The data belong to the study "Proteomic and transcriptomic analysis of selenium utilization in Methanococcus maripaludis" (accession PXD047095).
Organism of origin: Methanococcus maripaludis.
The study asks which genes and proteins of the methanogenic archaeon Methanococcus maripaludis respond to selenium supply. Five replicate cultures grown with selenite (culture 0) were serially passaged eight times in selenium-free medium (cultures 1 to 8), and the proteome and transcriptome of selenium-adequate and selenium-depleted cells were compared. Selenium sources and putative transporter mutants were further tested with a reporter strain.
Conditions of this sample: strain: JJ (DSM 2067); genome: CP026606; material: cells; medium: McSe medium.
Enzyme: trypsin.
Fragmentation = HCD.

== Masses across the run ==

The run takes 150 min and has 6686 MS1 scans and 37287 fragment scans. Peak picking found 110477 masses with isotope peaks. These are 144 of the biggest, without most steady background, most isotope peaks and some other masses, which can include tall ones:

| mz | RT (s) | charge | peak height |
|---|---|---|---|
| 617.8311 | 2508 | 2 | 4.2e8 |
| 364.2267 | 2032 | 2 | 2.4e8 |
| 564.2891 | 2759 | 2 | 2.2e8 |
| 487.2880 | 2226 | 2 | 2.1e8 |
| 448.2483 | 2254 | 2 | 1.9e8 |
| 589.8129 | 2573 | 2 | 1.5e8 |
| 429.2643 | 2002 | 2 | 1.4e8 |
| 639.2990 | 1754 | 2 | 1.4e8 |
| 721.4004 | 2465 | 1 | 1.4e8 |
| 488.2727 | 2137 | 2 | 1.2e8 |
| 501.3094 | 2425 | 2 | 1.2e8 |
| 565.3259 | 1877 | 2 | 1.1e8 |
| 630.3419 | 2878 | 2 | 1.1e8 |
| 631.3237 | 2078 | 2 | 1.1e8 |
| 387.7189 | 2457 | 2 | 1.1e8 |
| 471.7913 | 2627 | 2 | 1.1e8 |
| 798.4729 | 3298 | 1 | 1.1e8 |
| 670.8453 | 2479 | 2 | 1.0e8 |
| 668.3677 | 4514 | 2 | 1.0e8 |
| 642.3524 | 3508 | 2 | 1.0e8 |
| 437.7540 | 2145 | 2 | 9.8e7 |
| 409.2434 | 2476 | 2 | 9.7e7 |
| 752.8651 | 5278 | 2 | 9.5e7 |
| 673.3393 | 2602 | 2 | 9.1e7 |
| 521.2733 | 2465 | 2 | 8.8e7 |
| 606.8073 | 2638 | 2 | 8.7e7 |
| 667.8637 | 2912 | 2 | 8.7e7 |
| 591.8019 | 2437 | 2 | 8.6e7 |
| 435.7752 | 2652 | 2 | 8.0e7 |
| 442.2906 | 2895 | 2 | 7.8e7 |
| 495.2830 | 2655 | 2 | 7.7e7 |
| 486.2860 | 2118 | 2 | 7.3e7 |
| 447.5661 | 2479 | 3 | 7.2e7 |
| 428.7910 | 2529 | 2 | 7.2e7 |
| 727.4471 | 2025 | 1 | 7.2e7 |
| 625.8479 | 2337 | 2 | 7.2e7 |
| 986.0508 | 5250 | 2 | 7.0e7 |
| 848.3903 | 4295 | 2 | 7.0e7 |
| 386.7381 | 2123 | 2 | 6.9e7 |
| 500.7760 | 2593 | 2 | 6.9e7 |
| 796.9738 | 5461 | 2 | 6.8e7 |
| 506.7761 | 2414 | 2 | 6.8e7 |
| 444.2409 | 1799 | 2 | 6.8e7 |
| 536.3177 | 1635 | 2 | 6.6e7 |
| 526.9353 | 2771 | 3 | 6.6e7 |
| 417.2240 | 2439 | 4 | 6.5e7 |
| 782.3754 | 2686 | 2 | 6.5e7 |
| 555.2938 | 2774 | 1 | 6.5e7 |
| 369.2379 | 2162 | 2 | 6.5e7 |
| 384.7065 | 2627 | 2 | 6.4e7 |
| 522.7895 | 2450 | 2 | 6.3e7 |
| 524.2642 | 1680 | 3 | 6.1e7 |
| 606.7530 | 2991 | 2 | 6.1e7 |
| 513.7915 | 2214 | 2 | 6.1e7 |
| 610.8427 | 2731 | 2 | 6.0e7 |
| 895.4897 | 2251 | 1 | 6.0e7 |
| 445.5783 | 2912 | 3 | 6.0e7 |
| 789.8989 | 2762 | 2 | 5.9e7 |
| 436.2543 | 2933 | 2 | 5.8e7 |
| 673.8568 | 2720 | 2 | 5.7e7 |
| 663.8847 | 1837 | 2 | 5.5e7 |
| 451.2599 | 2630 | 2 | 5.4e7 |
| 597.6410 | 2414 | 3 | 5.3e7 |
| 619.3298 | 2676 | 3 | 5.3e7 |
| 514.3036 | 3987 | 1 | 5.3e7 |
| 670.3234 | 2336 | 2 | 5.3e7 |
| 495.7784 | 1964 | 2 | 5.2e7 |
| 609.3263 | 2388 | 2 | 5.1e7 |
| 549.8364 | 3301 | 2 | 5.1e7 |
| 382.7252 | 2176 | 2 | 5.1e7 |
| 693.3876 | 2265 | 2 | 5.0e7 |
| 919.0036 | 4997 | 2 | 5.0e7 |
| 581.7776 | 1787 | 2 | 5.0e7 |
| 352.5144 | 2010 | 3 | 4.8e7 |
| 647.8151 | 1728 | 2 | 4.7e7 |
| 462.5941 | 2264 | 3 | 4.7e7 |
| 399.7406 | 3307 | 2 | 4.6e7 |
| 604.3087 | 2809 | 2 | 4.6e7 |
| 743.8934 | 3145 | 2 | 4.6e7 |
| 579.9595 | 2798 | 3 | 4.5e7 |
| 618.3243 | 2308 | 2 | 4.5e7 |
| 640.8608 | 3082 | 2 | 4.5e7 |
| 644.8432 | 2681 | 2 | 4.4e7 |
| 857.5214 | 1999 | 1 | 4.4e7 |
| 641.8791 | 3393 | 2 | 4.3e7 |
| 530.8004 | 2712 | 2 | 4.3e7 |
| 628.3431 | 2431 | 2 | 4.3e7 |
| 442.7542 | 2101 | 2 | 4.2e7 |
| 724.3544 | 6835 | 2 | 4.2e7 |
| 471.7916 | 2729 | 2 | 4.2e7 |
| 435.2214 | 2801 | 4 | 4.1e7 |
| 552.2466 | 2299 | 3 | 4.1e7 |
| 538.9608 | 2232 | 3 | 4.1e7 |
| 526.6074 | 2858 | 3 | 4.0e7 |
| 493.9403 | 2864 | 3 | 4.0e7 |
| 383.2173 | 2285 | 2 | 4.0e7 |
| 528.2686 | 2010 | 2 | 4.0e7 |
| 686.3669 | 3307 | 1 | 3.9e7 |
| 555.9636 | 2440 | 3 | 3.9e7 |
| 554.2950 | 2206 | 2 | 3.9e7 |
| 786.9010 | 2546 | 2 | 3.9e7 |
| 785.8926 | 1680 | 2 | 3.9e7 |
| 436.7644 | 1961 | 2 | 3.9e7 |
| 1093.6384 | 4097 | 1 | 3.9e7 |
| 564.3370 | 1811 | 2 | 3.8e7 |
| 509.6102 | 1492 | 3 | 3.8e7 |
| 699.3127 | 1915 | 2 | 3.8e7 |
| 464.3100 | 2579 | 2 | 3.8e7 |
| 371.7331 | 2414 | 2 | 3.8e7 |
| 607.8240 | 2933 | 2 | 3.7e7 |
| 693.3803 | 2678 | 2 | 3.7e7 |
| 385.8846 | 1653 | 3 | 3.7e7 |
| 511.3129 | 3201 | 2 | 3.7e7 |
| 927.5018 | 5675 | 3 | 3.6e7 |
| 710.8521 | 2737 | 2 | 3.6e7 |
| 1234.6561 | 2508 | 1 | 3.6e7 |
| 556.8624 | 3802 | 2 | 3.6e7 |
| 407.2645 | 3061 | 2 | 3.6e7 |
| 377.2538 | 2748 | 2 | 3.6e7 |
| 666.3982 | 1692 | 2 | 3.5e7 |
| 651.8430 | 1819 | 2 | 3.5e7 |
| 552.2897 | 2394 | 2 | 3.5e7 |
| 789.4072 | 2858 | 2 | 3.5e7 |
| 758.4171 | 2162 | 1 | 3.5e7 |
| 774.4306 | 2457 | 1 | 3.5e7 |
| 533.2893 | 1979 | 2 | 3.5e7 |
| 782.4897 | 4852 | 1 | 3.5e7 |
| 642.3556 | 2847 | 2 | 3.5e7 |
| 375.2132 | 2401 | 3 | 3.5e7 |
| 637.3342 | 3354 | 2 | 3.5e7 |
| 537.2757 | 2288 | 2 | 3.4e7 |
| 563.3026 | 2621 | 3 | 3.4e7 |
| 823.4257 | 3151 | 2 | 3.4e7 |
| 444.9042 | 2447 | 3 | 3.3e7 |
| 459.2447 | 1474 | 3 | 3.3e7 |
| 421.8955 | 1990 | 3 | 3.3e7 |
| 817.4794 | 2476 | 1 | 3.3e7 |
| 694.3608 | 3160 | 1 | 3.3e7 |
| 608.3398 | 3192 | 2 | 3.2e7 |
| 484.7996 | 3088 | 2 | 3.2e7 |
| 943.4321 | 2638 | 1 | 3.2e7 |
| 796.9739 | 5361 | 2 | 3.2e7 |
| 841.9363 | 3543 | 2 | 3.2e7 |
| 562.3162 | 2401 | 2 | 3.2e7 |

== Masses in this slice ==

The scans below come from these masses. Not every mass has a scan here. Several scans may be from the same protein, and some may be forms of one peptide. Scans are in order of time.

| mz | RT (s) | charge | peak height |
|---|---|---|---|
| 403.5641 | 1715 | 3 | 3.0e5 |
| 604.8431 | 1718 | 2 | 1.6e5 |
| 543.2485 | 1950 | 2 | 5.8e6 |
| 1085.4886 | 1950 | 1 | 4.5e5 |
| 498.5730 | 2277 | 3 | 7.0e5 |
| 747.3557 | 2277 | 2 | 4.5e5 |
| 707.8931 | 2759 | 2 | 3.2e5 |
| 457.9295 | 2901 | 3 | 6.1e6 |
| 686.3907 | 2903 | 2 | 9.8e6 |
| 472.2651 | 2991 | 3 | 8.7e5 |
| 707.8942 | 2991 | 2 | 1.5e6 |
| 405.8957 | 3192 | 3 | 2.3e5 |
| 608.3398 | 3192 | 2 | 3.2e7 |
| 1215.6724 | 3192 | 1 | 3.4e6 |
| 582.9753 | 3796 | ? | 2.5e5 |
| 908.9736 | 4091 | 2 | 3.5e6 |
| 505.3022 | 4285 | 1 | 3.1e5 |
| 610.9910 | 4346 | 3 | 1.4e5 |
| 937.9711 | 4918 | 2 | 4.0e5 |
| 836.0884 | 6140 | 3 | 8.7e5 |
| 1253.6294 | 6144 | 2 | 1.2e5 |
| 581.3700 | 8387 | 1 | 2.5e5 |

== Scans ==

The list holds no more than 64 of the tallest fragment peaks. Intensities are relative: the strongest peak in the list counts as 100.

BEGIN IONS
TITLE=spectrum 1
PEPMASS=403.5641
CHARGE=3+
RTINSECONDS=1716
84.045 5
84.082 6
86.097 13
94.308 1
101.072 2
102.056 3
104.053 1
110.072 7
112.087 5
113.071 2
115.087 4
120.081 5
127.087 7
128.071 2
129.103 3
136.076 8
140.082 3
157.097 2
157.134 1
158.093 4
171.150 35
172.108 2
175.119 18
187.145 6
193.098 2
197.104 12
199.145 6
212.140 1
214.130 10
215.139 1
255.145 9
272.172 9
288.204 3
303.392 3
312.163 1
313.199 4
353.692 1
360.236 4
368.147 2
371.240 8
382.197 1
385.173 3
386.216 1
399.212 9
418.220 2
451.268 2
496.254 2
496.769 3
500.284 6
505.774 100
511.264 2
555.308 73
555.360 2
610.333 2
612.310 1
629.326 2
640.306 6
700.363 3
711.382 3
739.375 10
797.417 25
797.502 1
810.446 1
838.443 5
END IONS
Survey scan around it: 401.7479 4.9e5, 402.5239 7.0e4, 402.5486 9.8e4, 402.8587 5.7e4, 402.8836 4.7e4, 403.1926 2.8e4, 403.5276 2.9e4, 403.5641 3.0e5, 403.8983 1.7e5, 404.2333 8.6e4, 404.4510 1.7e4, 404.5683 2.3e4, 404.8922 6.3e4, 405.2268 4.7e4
Call: VVGRPAEEVPR (confidence 0.99)
Protein: F420-non-reducing hydrogenase large subunit (HNP85_001409, A0A7J9NQH2)
Identified fragments: imm. E-H2O 84.045; imm. E 102.056; imm. R-NH3 112.087; int VG-CO 129.103; int VG 157.097; y1-NH3 158.093; a2 171.150; y1 175.119; b2 199.145; int GR 214.130; y2-NH3 255.145; y2 272.172; int VGR 313.199; y3 371.240; y7^2 399.212; y9-H2O^2 496.769; y4 500.284; y9^2 505.774; y10^2 555.308; y5 629.326; y6 700.363; y7 797.417; a8 810.446; b8 838.443

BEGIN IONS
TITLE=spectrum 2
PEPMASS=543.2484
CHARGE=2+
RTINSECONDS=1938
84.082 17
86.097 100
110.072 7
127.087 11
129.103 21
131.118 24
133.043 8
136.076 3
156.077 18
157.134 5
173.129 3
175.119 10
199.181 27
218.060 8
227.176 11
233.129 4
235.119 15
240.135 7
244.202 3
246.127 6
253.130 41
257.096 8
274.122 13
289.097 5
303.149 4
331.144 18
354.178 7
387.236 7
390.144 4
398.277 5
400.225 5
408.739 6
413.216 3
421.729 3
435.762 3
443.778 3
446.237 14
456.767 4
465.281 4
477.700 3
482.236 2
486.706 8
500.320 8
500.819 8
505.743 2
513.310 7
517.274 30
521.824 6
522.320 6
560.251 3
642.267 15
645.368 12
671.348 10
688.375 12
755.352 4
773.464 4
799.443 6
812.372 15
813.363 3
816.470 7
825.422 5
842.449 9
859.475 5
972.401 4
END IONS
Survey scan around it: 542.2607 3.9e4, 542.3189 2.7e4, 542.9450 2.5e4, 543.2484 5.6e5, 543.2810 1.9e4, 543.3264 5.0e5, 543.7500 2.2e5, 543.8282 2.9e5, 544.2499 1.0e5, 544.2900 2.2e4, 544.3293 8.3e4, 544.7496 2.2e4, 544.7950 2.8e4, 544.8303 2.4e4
Call: IC[Carbamidomethyl]GIC[Carbamidomethyl]QTPH (confidence 0.99)
Protein: F420-non-reducing hydrogenase large subunit (HNP85_001409, A0A7J9NQH2)
Identified fragments: imm. L/I 86.097; imm. H 110.072; imm. C(cam) 133.043; y1 156.077; y2-H2O 235.119; a2 246.127; y2 253.130; b2 274.122; a3 303.149; b3 331.144; y3 354.178; int C[Carbamidomethyl]QT 390.144; y8-H2O^2 477.700; y4 482.236; y8^2 486.706; y5 642.267; y6 755.352; y7 812.372; y8 972.401

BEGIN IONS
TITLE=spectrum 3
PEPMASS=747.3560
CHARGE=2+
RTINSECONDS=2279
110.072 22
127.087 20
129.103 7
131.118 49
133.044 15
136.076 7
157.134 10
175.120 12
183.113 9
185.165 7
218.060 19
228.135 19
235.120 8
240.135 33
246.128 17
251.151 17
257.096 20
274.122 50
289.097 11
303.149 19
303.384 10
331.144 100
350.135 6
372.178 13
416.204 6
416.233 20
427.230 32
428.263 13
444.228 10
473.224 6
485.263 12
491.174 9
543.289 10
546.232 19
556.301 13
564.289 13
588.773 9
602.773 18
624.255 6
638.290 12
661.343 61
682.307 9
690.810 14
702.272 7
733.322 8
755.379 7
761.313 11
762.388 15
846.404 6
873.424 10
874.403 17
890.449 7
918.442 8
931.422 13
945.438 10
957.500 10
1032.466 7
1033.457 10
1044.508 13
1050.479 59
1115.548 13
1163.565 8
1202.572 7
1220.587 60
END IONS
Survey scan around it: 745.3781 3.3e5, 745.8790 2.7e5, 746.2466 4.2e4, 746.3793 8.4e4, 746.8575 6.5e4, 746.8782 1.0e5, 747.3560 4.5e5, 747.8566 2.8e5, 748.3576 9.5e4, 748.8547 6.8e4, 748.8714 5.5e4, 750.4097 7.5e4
Against scan 2, the neutral mass is about 408.22 Da heavier. Shared peaks include that scan's b2 and b3. Moved by the same mass: that scan's y1 to 564.289 (y5 here), y2 to 661.343 (y6 here), y3 to 762.388 (y7 here), y4 to 890.449 (y8 here), y5 to 1050.479 (y9 here).
Call: IC[Carbamidomethyl]GIC[Carbamidomethyl]QTPHHLAS (confidence 0.98)
Protein: F420-non-reducing hydrogenase large subunit (HNP85_001409, A0A7J9NQH2)
Identified fragments: imm. H 110.072; imm. C(cam) 133.044; int C[Carbamidomethyl]G 218.060; int PH 235.120; a2 246.128; int HL 251.151; b2 274.122; int C[Carbamidomethyl]Q 289.097; a3 303.149; b3 331.144; int PHH 372.178; a4 416.233; y4 427.230; b4 444.228; int TPHH 473.224; int PHHL 485.263; int C[Carbamidomethyl]GIC[Carbamidomethyl] 491.174; int PHHLA 556.301; y5 564.289; b10^2 602.773; y6 661.343; y12^2 690.810; y7 762.388; y8-NH3 873.424; y8 890.449; y9-H2O 1032.466; y9-NH3 1033.457; y9 1050.479; y10 1163.565; y11-H2O 1202.572; y11 1220.587

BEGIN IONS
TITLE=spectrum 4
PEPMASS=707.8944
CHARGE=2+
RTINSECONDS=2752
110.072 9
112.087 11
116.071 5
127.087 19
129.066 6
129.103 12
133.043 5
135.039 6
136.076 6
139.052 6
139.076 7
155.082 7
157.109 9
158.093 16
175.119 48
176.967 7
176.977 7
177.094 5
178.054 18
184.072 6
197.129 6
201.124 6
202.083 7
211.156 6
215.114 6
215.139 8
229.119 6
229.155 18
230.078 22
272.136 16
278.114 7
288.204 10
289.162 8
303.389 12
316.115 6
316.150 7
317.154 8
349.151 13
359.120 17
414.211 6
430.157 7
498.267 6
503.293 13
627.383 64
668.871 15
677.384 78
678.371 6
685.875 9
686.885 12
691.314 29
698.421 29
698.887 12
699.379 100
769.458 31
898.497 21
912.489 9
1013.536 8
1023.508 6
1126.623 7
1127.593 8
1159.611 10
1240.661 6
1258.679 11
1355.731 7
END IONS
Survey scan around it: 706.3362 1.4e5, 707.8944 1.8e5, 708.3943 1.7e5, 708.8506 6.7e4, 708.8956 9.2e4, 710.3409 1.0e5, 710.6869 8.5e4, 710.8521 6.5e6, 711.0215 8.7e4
Call: no reliable match

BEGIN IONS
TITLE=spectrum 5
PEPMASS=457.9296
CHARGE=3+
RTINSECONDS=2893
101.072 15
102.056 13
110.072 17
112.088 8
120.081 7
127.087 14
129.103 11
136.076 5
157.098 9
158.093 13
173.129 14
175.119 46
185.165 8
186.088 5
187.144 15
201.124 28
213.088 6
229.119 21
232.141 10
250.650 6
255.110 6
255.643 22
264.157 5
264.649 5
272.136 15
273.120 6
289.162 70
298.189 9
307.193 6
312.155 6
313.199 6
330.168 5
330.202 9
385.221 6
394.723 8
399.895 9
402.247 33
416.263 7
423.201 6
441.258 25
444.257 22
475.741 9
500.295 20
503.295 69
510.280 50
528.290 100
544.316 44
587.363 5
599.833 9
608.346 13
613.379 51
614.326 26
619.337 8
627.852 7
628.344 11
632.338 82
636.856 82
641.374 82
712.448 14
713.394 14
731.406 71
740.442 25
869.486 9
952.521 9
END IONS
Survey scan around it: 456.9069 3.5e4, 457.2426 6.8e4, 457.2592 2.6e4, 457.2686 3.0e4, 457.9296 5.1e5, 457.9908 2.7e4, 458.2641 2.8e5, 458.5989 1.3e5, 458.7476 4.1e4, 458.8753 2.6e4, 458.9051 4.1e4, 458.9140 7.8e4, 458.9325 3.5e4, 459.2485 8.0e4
Call: RVGQSIVETIGGR (confidence 0.99)
Protein: F420-non-reducing hydrogenase large subunit (HNP85_001409, A0A7J9NQH2)
Identified fragments: imm. Q 101.072; imm. E 102.056; imm. R-NH3 112.088; b2-NH3^2 120.081; int VG-CO 129.103; int VG 157.098; y1-NH3 158.093; int SI-CO 173.129; y1 175.119; int GQ 186.088; int SI 201.124; int VE 229.119; y2 232.141; int GQS-H2O 255.110; b5-H2O^2 255.643; b5^2 264.649; y3-NH3 272.136; int GQS 273.120; y3 289.162; int VET-H2O 312.155; b3 313.199; int VET 330.168; y4-NH3 385.221; y4 402.247; b4 441.258; a5 500.295; y5 503.295; b5-H2O 510.280; b5 528.290; a6 613.379; y6-H2O 614.326; y6 632.338; b6 641.374; a7 712.448; y7-H2O 713.394; y7 731.406; b7 740.442; b8 869.486; b9-H2O 952.521

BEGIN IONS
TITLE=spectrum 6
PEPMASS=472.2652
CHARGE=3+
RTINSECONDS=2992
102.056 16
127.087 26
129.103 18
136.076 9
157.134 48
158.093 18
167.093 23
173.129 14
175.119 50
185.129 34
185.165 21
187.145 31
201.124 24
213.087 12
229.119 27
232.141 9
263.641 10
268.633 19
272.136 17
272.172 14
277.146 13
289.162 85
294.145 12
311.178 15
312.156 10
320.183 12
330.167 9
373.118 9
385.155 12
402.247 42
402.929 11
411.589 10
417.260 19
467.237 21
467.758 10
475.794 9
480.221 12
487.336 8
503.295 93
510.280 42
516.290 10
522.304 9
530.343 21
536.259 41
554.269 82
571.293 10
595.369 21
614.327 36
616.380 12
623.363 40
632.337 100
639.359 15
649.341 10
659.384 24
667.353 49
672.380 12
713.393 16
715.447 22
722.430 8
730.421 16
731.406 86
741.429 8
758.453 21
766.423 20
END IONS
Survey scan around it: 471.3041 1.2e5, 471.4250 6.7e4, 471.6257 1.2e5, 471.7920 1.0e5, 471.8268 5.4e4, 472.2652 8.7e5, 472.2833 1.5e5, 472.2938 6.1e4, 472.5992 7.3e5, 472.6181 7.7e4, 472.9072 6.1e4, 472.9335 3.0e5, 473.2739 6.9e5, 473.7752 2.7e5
Relative to scan 5, this peptide measures about 43.01 Da heavier. Shared peaks include that scan's y1, y2, y3, y4, y5, y6 and y7. Shifted by that mass: that scan's b5 to 571.293.
Call: [Carbamyl]-RVGQSIVETIGGR (confidence 0.90)
Protein: F420-non-reducing hydrogenase large subunit (HNP85_001409, A0A7J9NQH2)
Identified fragments: imm. E 102.056; y1-NH3 158.093; int SI-CO 173.129; y1 175.119; int SI 201.124; int VE 229.119; y2 232.141; y3-NH3 272.136; b5-H2O^2 277.146; y3 289.162; int VET-H2O 312.156; int VET 330.167; y4 402.247; b4-NH3 467.237; y5 503.295; b5-NH3 554.269; b5 571.293; y6-H2O 614.327; y6 632.337; b6-NH3 667.353; y7-H2O 713.393; y7 731.406; b7-NH3 766.423

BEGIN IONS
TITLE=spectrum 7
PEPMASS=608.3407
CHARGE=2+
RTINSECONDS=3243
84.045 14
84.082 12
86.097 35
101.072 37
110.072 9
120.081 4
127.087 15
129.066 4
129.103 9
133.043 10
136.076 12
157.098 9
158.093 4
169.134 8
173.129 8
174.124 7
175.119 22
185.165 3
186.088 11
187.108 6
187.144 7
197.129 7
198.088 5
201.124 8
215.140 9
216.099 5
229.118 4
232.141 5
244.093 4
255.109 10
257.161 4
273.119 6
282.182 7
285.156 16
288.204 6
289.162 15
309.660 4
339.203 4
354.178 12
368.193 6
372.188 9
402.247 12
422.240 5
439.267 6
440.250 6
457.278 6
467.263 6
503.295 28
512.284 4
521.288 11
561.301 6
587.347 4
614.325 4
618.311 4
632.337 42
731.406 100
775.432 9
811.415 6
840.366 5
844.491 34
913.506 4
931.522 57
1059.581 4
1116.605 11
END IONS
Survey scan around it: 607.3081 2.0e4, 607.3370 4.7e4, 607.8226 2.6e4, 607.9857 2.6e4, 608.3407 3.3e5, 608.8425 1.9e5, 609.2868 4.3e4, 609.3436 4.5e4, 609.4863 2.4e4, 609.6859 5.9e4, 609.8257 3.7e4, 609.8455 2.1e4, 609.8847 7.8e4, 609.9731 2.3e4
Relative to scan 5, this peptide measures about 156.10 Da lighter. The peaks in common include scan 5's y1, y2, y3, y4, y5, y6 and y7. Shifted by that mass: that scan's b3 to 157.098 (b2 here), b4 to 285.156 (b3 here), b5 to 372.188 (b4 here).
Call: VGQSIVETIGGR (confidence 0.99)
Protein: F420-non-reducing hydrogenase large subunit (HNP85_001409, A0A7J9NQH2)
Identified fragments: imm. E-H2O 84.045; imm. L/I 86.097; imm. Q 101.072; a2 129.103; b2 157.098; y1-NH3 158.093; int SI-CO 173.129; y1 175.119; int GQ 186.088; int TI-CO 187.144; int TI-H2O 197.129; int QS-H2O 198.088; int SI 201.124; int TI 215.140; int QS 216.099; int VE 229.118; y2 232.141; int GQS-H2O 255.109; a3 257.161; int GQS 273.119; b3 285.156; y3 289.162; b4-H2O 354.178; b4 372.188; y4 402.247; b5-H2O 467.263; y5 503.295; y10-H2O^2 521.288; y6-H2O 614.325; y6 632.337; y7 731.406; y8 844.491; y9-H2O 913.506; y9 931.522; y10 1059.581; y11 1116.605

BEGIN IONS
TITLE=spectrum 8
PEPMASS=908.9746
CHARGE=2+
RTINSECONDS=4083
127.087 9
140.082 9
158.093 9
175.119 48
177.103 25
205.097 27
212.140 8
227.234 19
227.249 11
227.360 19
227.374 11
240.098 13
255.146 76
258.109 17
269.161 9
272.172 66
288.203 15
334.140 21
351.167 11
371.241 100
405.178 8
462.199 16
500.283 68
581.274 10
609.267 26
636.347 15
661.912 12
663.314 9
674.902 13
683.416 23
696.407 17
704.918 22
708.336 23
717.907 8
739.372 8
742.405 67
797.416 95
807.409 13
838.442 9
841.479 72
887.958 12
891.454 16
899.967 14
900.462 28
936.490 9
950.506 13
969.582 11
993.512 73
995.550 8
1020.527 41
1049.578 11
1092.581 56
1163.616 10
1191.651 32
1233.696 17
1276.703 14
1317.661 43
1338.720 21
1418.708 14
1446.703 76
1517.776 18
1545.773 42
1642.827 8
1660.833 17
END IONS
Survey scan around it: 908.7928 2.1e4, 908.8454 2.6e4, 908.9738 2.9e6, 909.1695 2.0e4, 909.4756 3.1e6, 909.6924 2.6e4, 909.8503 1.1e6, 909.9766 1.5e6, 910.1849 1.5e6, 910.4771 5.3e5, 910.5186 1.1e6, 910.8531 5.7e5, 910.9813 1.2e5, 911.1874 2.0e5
Relative to scan 1, the neutral mass is about 608.26 Da heavier. The peaks in common include that scan's y1, y2, y3, y4 and y7. Moved by the same mass: that scan's b2 to 807.409 (b7 here), b8 to 1446.703 (b13 here).
Call: GFEQFVVGRPAEEVPR (confidence 0.99)
Protein: F420-non-reducing hydrogenase large subunit (HNP85_001409, A0A7J9NQH2)
Identified fragments: y1-NH3 158.093; y1 175.119; a2 177.103; b2 205.097; int EQ-H2O 240.098; y2-NH3 255.146; int EQ 258.109; y2 272.172; b3 334.140; y3 371.241; int FEQ 405.178; b4 462.199; y4 500.283; a5 581.274; b5 609.267; b6 708.336; y13^2 742.405; y7 797.416; b7 807.409; parent-H2O^2 899.967; parent-NH3^2 900.462; y8-NH3 936.490; y9-NH3 993.512; b9 1020.527; y10-NH3 1092.581; y11-NH3 1191.651; b12 1317.661; y12-NH3 1338.720; a13 1418.708; b13 1446.703; a14 1517.776; b14 1545.773; b15 1642.827

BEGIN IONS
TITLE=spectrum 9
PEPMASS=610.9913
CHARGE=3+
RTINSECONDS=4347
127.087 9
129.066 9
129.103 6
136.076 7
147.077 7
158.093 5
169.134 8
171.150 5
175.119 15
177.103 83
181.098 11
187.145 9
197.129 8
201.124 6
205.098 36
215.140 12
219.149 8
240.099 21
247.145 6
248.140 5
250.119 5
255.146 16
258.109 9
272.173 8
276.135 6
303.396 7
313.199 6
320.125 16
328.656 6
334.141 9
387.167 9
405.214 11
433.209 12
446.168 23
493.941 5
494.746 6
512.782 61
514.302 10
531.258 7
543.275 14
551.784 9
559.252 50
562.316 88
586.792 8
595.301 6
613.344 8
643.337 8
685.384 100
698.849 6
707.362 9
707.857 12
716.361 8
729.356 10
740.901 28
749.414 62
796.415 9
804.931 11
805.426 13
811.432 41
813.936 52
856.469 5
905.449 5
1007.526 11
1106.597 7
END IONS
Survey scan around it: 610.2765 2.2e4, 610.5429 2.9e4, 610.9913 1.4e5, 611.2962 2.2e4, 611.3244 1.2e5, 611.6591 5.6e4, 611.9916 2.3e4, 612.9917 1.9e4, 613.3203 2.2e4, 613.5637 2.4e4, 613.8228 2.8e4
Against scan 8, the neutral mass is about 14.02 Da heavier. Shared peaks include that scan's b2, b3, y1 and y2. Shifted by that mass, divided by the ion's charge: that scan's y4 to 514.302, y7 to 811.432, y13^2 to 749.414.
Call: GFEQFVVGRPAEE[Methyl]VPR (confidence 0.80); or GFEQFVVGRPAE[Methyl]EVPR (confidence 0.05)
The doubt is over which residue is modified.
Protein: F420-non-reducing hydrogenase large subunit (HNP85_001409, A0A7J9NQH2)
Identified fragments, taking the likeliest candidate: y1-NH3 158.093; int VP-CO 169.134; y1 175.119; a2 177.103; int VP 197.129; b2 205.098; int FV-CO 219.149; int EQ-H2O 240.099; int FV 247.145; int QF-CO 248.140; y2-NH3 255.146; int EQ 258.109; y2 272.173; int QF 276.135; int VGR 313.199; b3 334.141; y9^2 512.782; y4 514.302; y10^2 562.316; y5 643.337; y12^2 685.384; y13-NH3^2 740.901; y13^2 749.414; y14-H2O^2 804.931; y14-NH3^2 805.426; y7 811.432; y14^2 813.936; y9-NH3 1007.526; y10-NH3 1106.597

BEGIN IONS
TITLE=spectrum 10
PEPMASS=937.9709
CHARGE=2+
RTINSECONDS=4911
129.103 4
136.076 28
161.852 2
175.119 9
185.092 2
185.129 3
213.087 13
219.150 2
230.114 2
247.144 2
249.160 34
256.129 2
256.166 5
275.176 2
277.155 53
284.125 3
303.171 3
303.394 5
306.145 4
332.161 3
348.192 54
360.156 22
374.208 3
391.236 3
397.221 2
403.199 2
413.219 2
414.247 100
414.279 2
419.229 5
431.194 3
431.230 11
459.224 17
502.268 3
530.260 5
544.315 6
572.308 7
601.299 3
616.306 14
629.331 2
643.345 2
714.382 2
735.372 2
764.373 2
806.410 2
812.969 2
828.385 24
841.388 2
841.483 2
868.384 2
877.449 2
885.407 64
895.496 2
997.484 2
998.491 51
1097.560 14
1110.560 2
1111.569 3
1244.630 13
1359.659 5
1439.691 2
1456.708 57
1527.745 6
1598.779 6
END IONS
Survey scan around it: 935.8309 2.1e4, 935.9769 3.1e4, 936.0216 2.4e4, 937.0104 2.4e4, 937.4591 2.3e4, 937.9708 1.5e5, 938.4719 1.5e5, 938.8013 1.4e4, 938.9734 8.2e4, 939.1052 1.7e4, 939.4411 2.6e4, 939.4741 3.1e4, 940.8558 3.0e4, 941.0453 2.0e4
Call: YLAAPDFVLGPDSDPAAR (confidence 0.99)
Protein: F420-non-reducing hydrogenase large subunit (HNP85_001409, A0A7J9NQH2)
Identified fragments: imm. Y 136.076; y1 175.119; int PD-CO 185.092; int LA 185.129; int PD 213.087; int FV-CO 219.150; int FV 247.144; a2 249.160; int LAA 256.166; b2 277.155; int APD 284.125; b3 348.192; int PDF 360.156; a4 391.236; y4-NH3 397.221; y4 414.247; b4 419.229; int APDF 431.194; int PDFV 459.224; int PDFVL 572.308; y6 616.306; int PDFVLG 629.331; y15^2 764.373; y8 828.385; y9-NH3 868.384; b8 877.449; y9 885.407; y10 998.491; y11 1097.560; y12 1244.630; y13 1359.659; y14-NH3 1439.691; y14 1456.708; y15 1527.745; y16 1598.779

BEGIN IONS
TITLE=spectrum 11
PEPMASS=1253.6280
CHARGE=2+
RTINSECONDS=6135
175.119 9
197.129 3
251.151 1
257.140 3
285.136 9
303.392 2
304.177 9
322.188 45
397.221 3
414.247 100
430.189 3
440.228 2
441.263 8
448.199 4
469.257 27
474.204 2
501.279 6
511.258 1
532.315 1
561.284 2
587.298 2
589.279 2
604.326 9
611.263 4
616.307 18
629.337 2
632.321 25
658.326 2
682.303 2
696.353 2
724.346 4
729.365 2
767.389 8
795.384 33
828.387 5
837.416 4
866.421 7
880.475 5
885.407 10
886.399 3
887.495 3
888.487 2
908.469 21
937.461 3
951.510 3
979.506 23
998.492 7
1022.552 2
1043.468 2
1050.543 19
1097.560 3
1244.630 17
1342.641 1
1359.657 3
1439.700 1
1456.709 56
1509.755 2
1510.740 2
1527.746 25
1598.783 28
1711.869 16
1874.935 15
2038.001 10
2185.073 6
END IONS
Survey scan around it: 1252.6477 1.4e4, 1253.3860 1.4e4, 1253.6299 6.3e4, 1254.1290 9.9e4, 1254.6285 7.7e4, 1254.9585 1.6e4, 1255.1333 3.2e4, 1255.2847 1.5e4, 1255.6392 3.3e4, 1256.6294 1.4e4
Relative to scan 10, this peptide measures about 631.31 Da heavier. Shared peaks include scan 10's y9, y10, y11, y12, y13, y14, y15 and y16. Shifted by that mass: scan 10's b2 to 908.469 (b7 here), b3 to 979.506 (b8 here), b4 to 1050.543 (b9 here).
Call: ALHFYYLAAPDFVLGPDSDPAAR (confidence 0.99)
Protein: F420-non-reducing hydrogenase large subunit (HNP85_001409, A0A7J9NQH2)
Identified fragments: y1 175.119; int LH 251.151; int HF-CO 257.140; int HF 285.136; b3-H2O 304.177; b3 322.188; y4-NH3 397.221; y4 414.247; a4 441.263; int HFY 448.199; b4 469.257; int FYY 474.204; y5-H2O 511.258; int LHFY 561.284; a5 604.326; int HFYY 611.263; y6 616.307; b5 632.321; a6 767.389; b6 795.384; y8 828.387; a7 880.475; y9 885.407; b7 908.469; a8 951.510; b8 979.506; y10 998.492; a9 1022.552; b9 1050.543; y11 1097.560; y12 1244.630; y13-NH3 1342.641; y13 1359.657; y14 1456.709; y15 1527.746; y16 1598.783; y17 1711.869; y18 1874.935; y19 2038.001; y20 2185.073

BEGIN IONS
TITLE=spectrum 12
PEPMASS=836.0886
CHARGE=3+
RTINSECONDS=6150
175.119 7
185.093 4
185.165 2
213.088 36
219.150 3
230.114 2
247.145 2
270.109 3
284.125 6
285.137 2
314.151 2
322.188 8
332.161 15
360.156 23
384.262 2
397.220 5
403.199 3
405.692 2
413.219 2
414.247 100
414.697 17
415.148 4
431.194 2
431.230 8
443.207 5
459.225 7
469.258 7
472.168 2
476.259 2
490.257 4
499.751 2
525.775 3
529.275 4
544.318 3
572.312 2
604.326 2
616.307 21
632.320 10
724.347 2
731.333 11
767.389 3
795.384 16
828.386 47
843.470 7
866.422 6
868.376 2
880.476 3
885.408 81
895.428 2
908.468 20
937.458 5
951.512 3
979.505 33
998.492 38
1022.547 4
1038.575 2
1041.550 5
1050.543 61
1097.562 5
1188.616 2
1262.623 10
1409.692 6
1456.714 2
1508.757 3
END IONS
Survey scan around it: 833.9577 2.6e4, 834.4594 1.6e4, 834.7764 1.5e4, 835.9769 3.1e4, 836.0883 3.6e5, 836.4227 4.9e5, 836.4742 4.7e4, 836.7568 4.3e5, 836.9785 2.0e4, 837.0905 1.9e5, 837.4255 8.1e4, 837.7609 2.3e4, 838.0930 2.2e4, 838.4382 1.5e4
Same neutral mass as scan 11, at another charge and at about the same time. The peaks in common include that scan's y1, y4, y6, y8, y9, y10, y11 and y14.
Call: ALHFYYLAAPDFVLGPDSDPAAR (confidence 0.99)
Protein: F420-non-reducing hydrogenase large subunit (HNP85_001409, A0A7J9NQH2)
Identified fragments: y1 175.119; int PD-CO 185.093; int PD 213.088; int FV-CO 219.150; int FV 247.145; int GPD 270.109; int APD 284.125; int HF 285.137; b3 322.188; int PDF 360.156; y4-NH3 397.220; y8-H2O^2 405.692; y4 414.247; y8^2 414.697; int PDSD 415.148; int APDF 431.194; y9^2 443.207; int PDFV 459.225; b4 469.258; b8^2 490.257; y10^2 499.751; b9^2 525.775; y5 529.275; int PDFVL 572.312; a5 604.326; y6 616.307; b5 632.320; y7 731.333; a6 767.389; b6 795.384; y8 828.386; y9-NH3 868.376; a7 880.476; y9 885.408; b7 908.468; a8 951.512; b8 979.505; y10 998.492; a9 1022.547; b9 1050.543; y11 1097.562; b11 1262.623; b12 1409.692; y14 1456.714; b13 1508.757

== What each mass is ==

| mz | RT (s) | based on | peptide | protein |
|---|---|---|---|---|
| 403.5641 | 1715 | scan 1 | VVGRPAEEVPR | F420-non-reducing hydrogenase large subunit (A0A7J9NQH2) |
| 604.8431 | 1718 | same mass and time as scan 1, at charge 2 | VVGRPAEEVPR | F420-non-reducing hydrogenase large subunit (A0A7J9NQH2) |
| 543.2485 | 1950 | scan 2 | IC[Carbamidomethyl]GIC[Carbamidomethyl]QTPH | F420-non-reducing hydrogenase large subunit (A0A7J9NQH2) |
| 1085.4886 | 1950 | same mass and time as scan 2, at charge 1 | IC[Carbamidomethyl]GIC[Carbamidomethyl]QTPH | F420-non-reducing hydrogenase large subunit (A0A7J9NQH2) |
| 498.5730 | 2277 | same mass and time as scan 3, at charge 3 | IC[Carbamidomethyl]GIC[Carbamidomethyl]QTPHHLAS | F420-non-reducing hydrogenase large subunit (A0A7J9NQH2) |
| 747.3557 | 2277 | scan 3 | IC[Carbamidomethyl]GIC[Carbamidomethyl]QTPHHLAS | F420-non-reducing hydrogenase large subunit (A0A7J9NQH2) |
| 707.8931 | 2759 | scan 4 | not assigned | - |
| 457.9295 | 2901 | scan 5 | RVGQSIVETIGGR | F420-non-reducing hydrogenase large subunit (A0A7J9NQH2) |
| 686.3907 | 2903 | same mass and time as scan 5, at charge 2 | RVGQSIVETIGGR | F420-non-reducing hydrogenase large subunit (A0A7J9NQH2) |
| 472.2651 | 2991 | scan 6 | [Carbamyl]-RVGQSIVETIGGR | F420-non-reducing hydrogenase large subunit (A0A7J9NQH2) |
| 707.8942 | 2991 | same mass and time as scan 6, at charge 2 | [Carbamyl]-RVGQSIVETIGGR | F420-non-reducing hydrogenase large subunit (A0A7J9NQH2) |
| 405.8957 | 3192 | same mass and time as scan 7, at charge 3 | VGQSIVETIGGR | F420-non-reducing hydrogenase large subunit (A0A7J9NQH2) |
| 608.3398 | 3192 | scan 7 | VGQSIVETIGGR | F420-non-reducing hydrogenase large subunit (A0A7J9NQH2) |
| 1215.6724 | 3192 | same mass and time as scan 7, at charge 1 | VGQSIVETIGGR | F420-non-reducing hydrogenase large subunit (A0A7J9NQH2) |
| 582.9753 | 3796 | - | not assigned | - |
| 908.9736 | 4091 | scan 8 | GFEQFVVGRPAEEVPR | F420-non-reducing hydrogenase large subunit (A0A7J9NQH2) |
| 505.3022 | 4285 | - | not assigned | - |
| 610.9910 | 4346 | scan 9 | GFEQFVVGRPAEE[Methyl]VPR (site uncertain) | F420-non-reducing hydrogenase large subunit (A0A7J9NQH2) |
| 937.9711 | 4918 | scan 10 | YLAAPDFVLGPDSDPAAR | F420-non-reducing hydrogenase large subunit (A0A7J9NQH2) |
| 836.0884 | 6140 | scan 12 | ALHFYYLAAPDFVLGPDSDPAAR | F420-non-reducing hydrogenase large subunit (A0A7J9NQH2) |
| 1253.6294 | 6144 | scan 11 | ALHFYYLAAPDFVLGPDSDPAAR | F420-non-reducing hydrogenase large subunit (A0A7J9NQH2) |
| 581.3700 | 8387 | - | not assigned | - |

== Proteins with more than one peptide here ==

- Scans 1, 2, 3, 5, 6, 7, 8, 9, 10, 11 and 12: 8 peptides of F420-non-reducing hydrogenase large subunit (HNP85_001409, A0A7J9NQH2). These scans cover residues 40-55, 60-72, 105-127 and 148-160 of its 418 residues.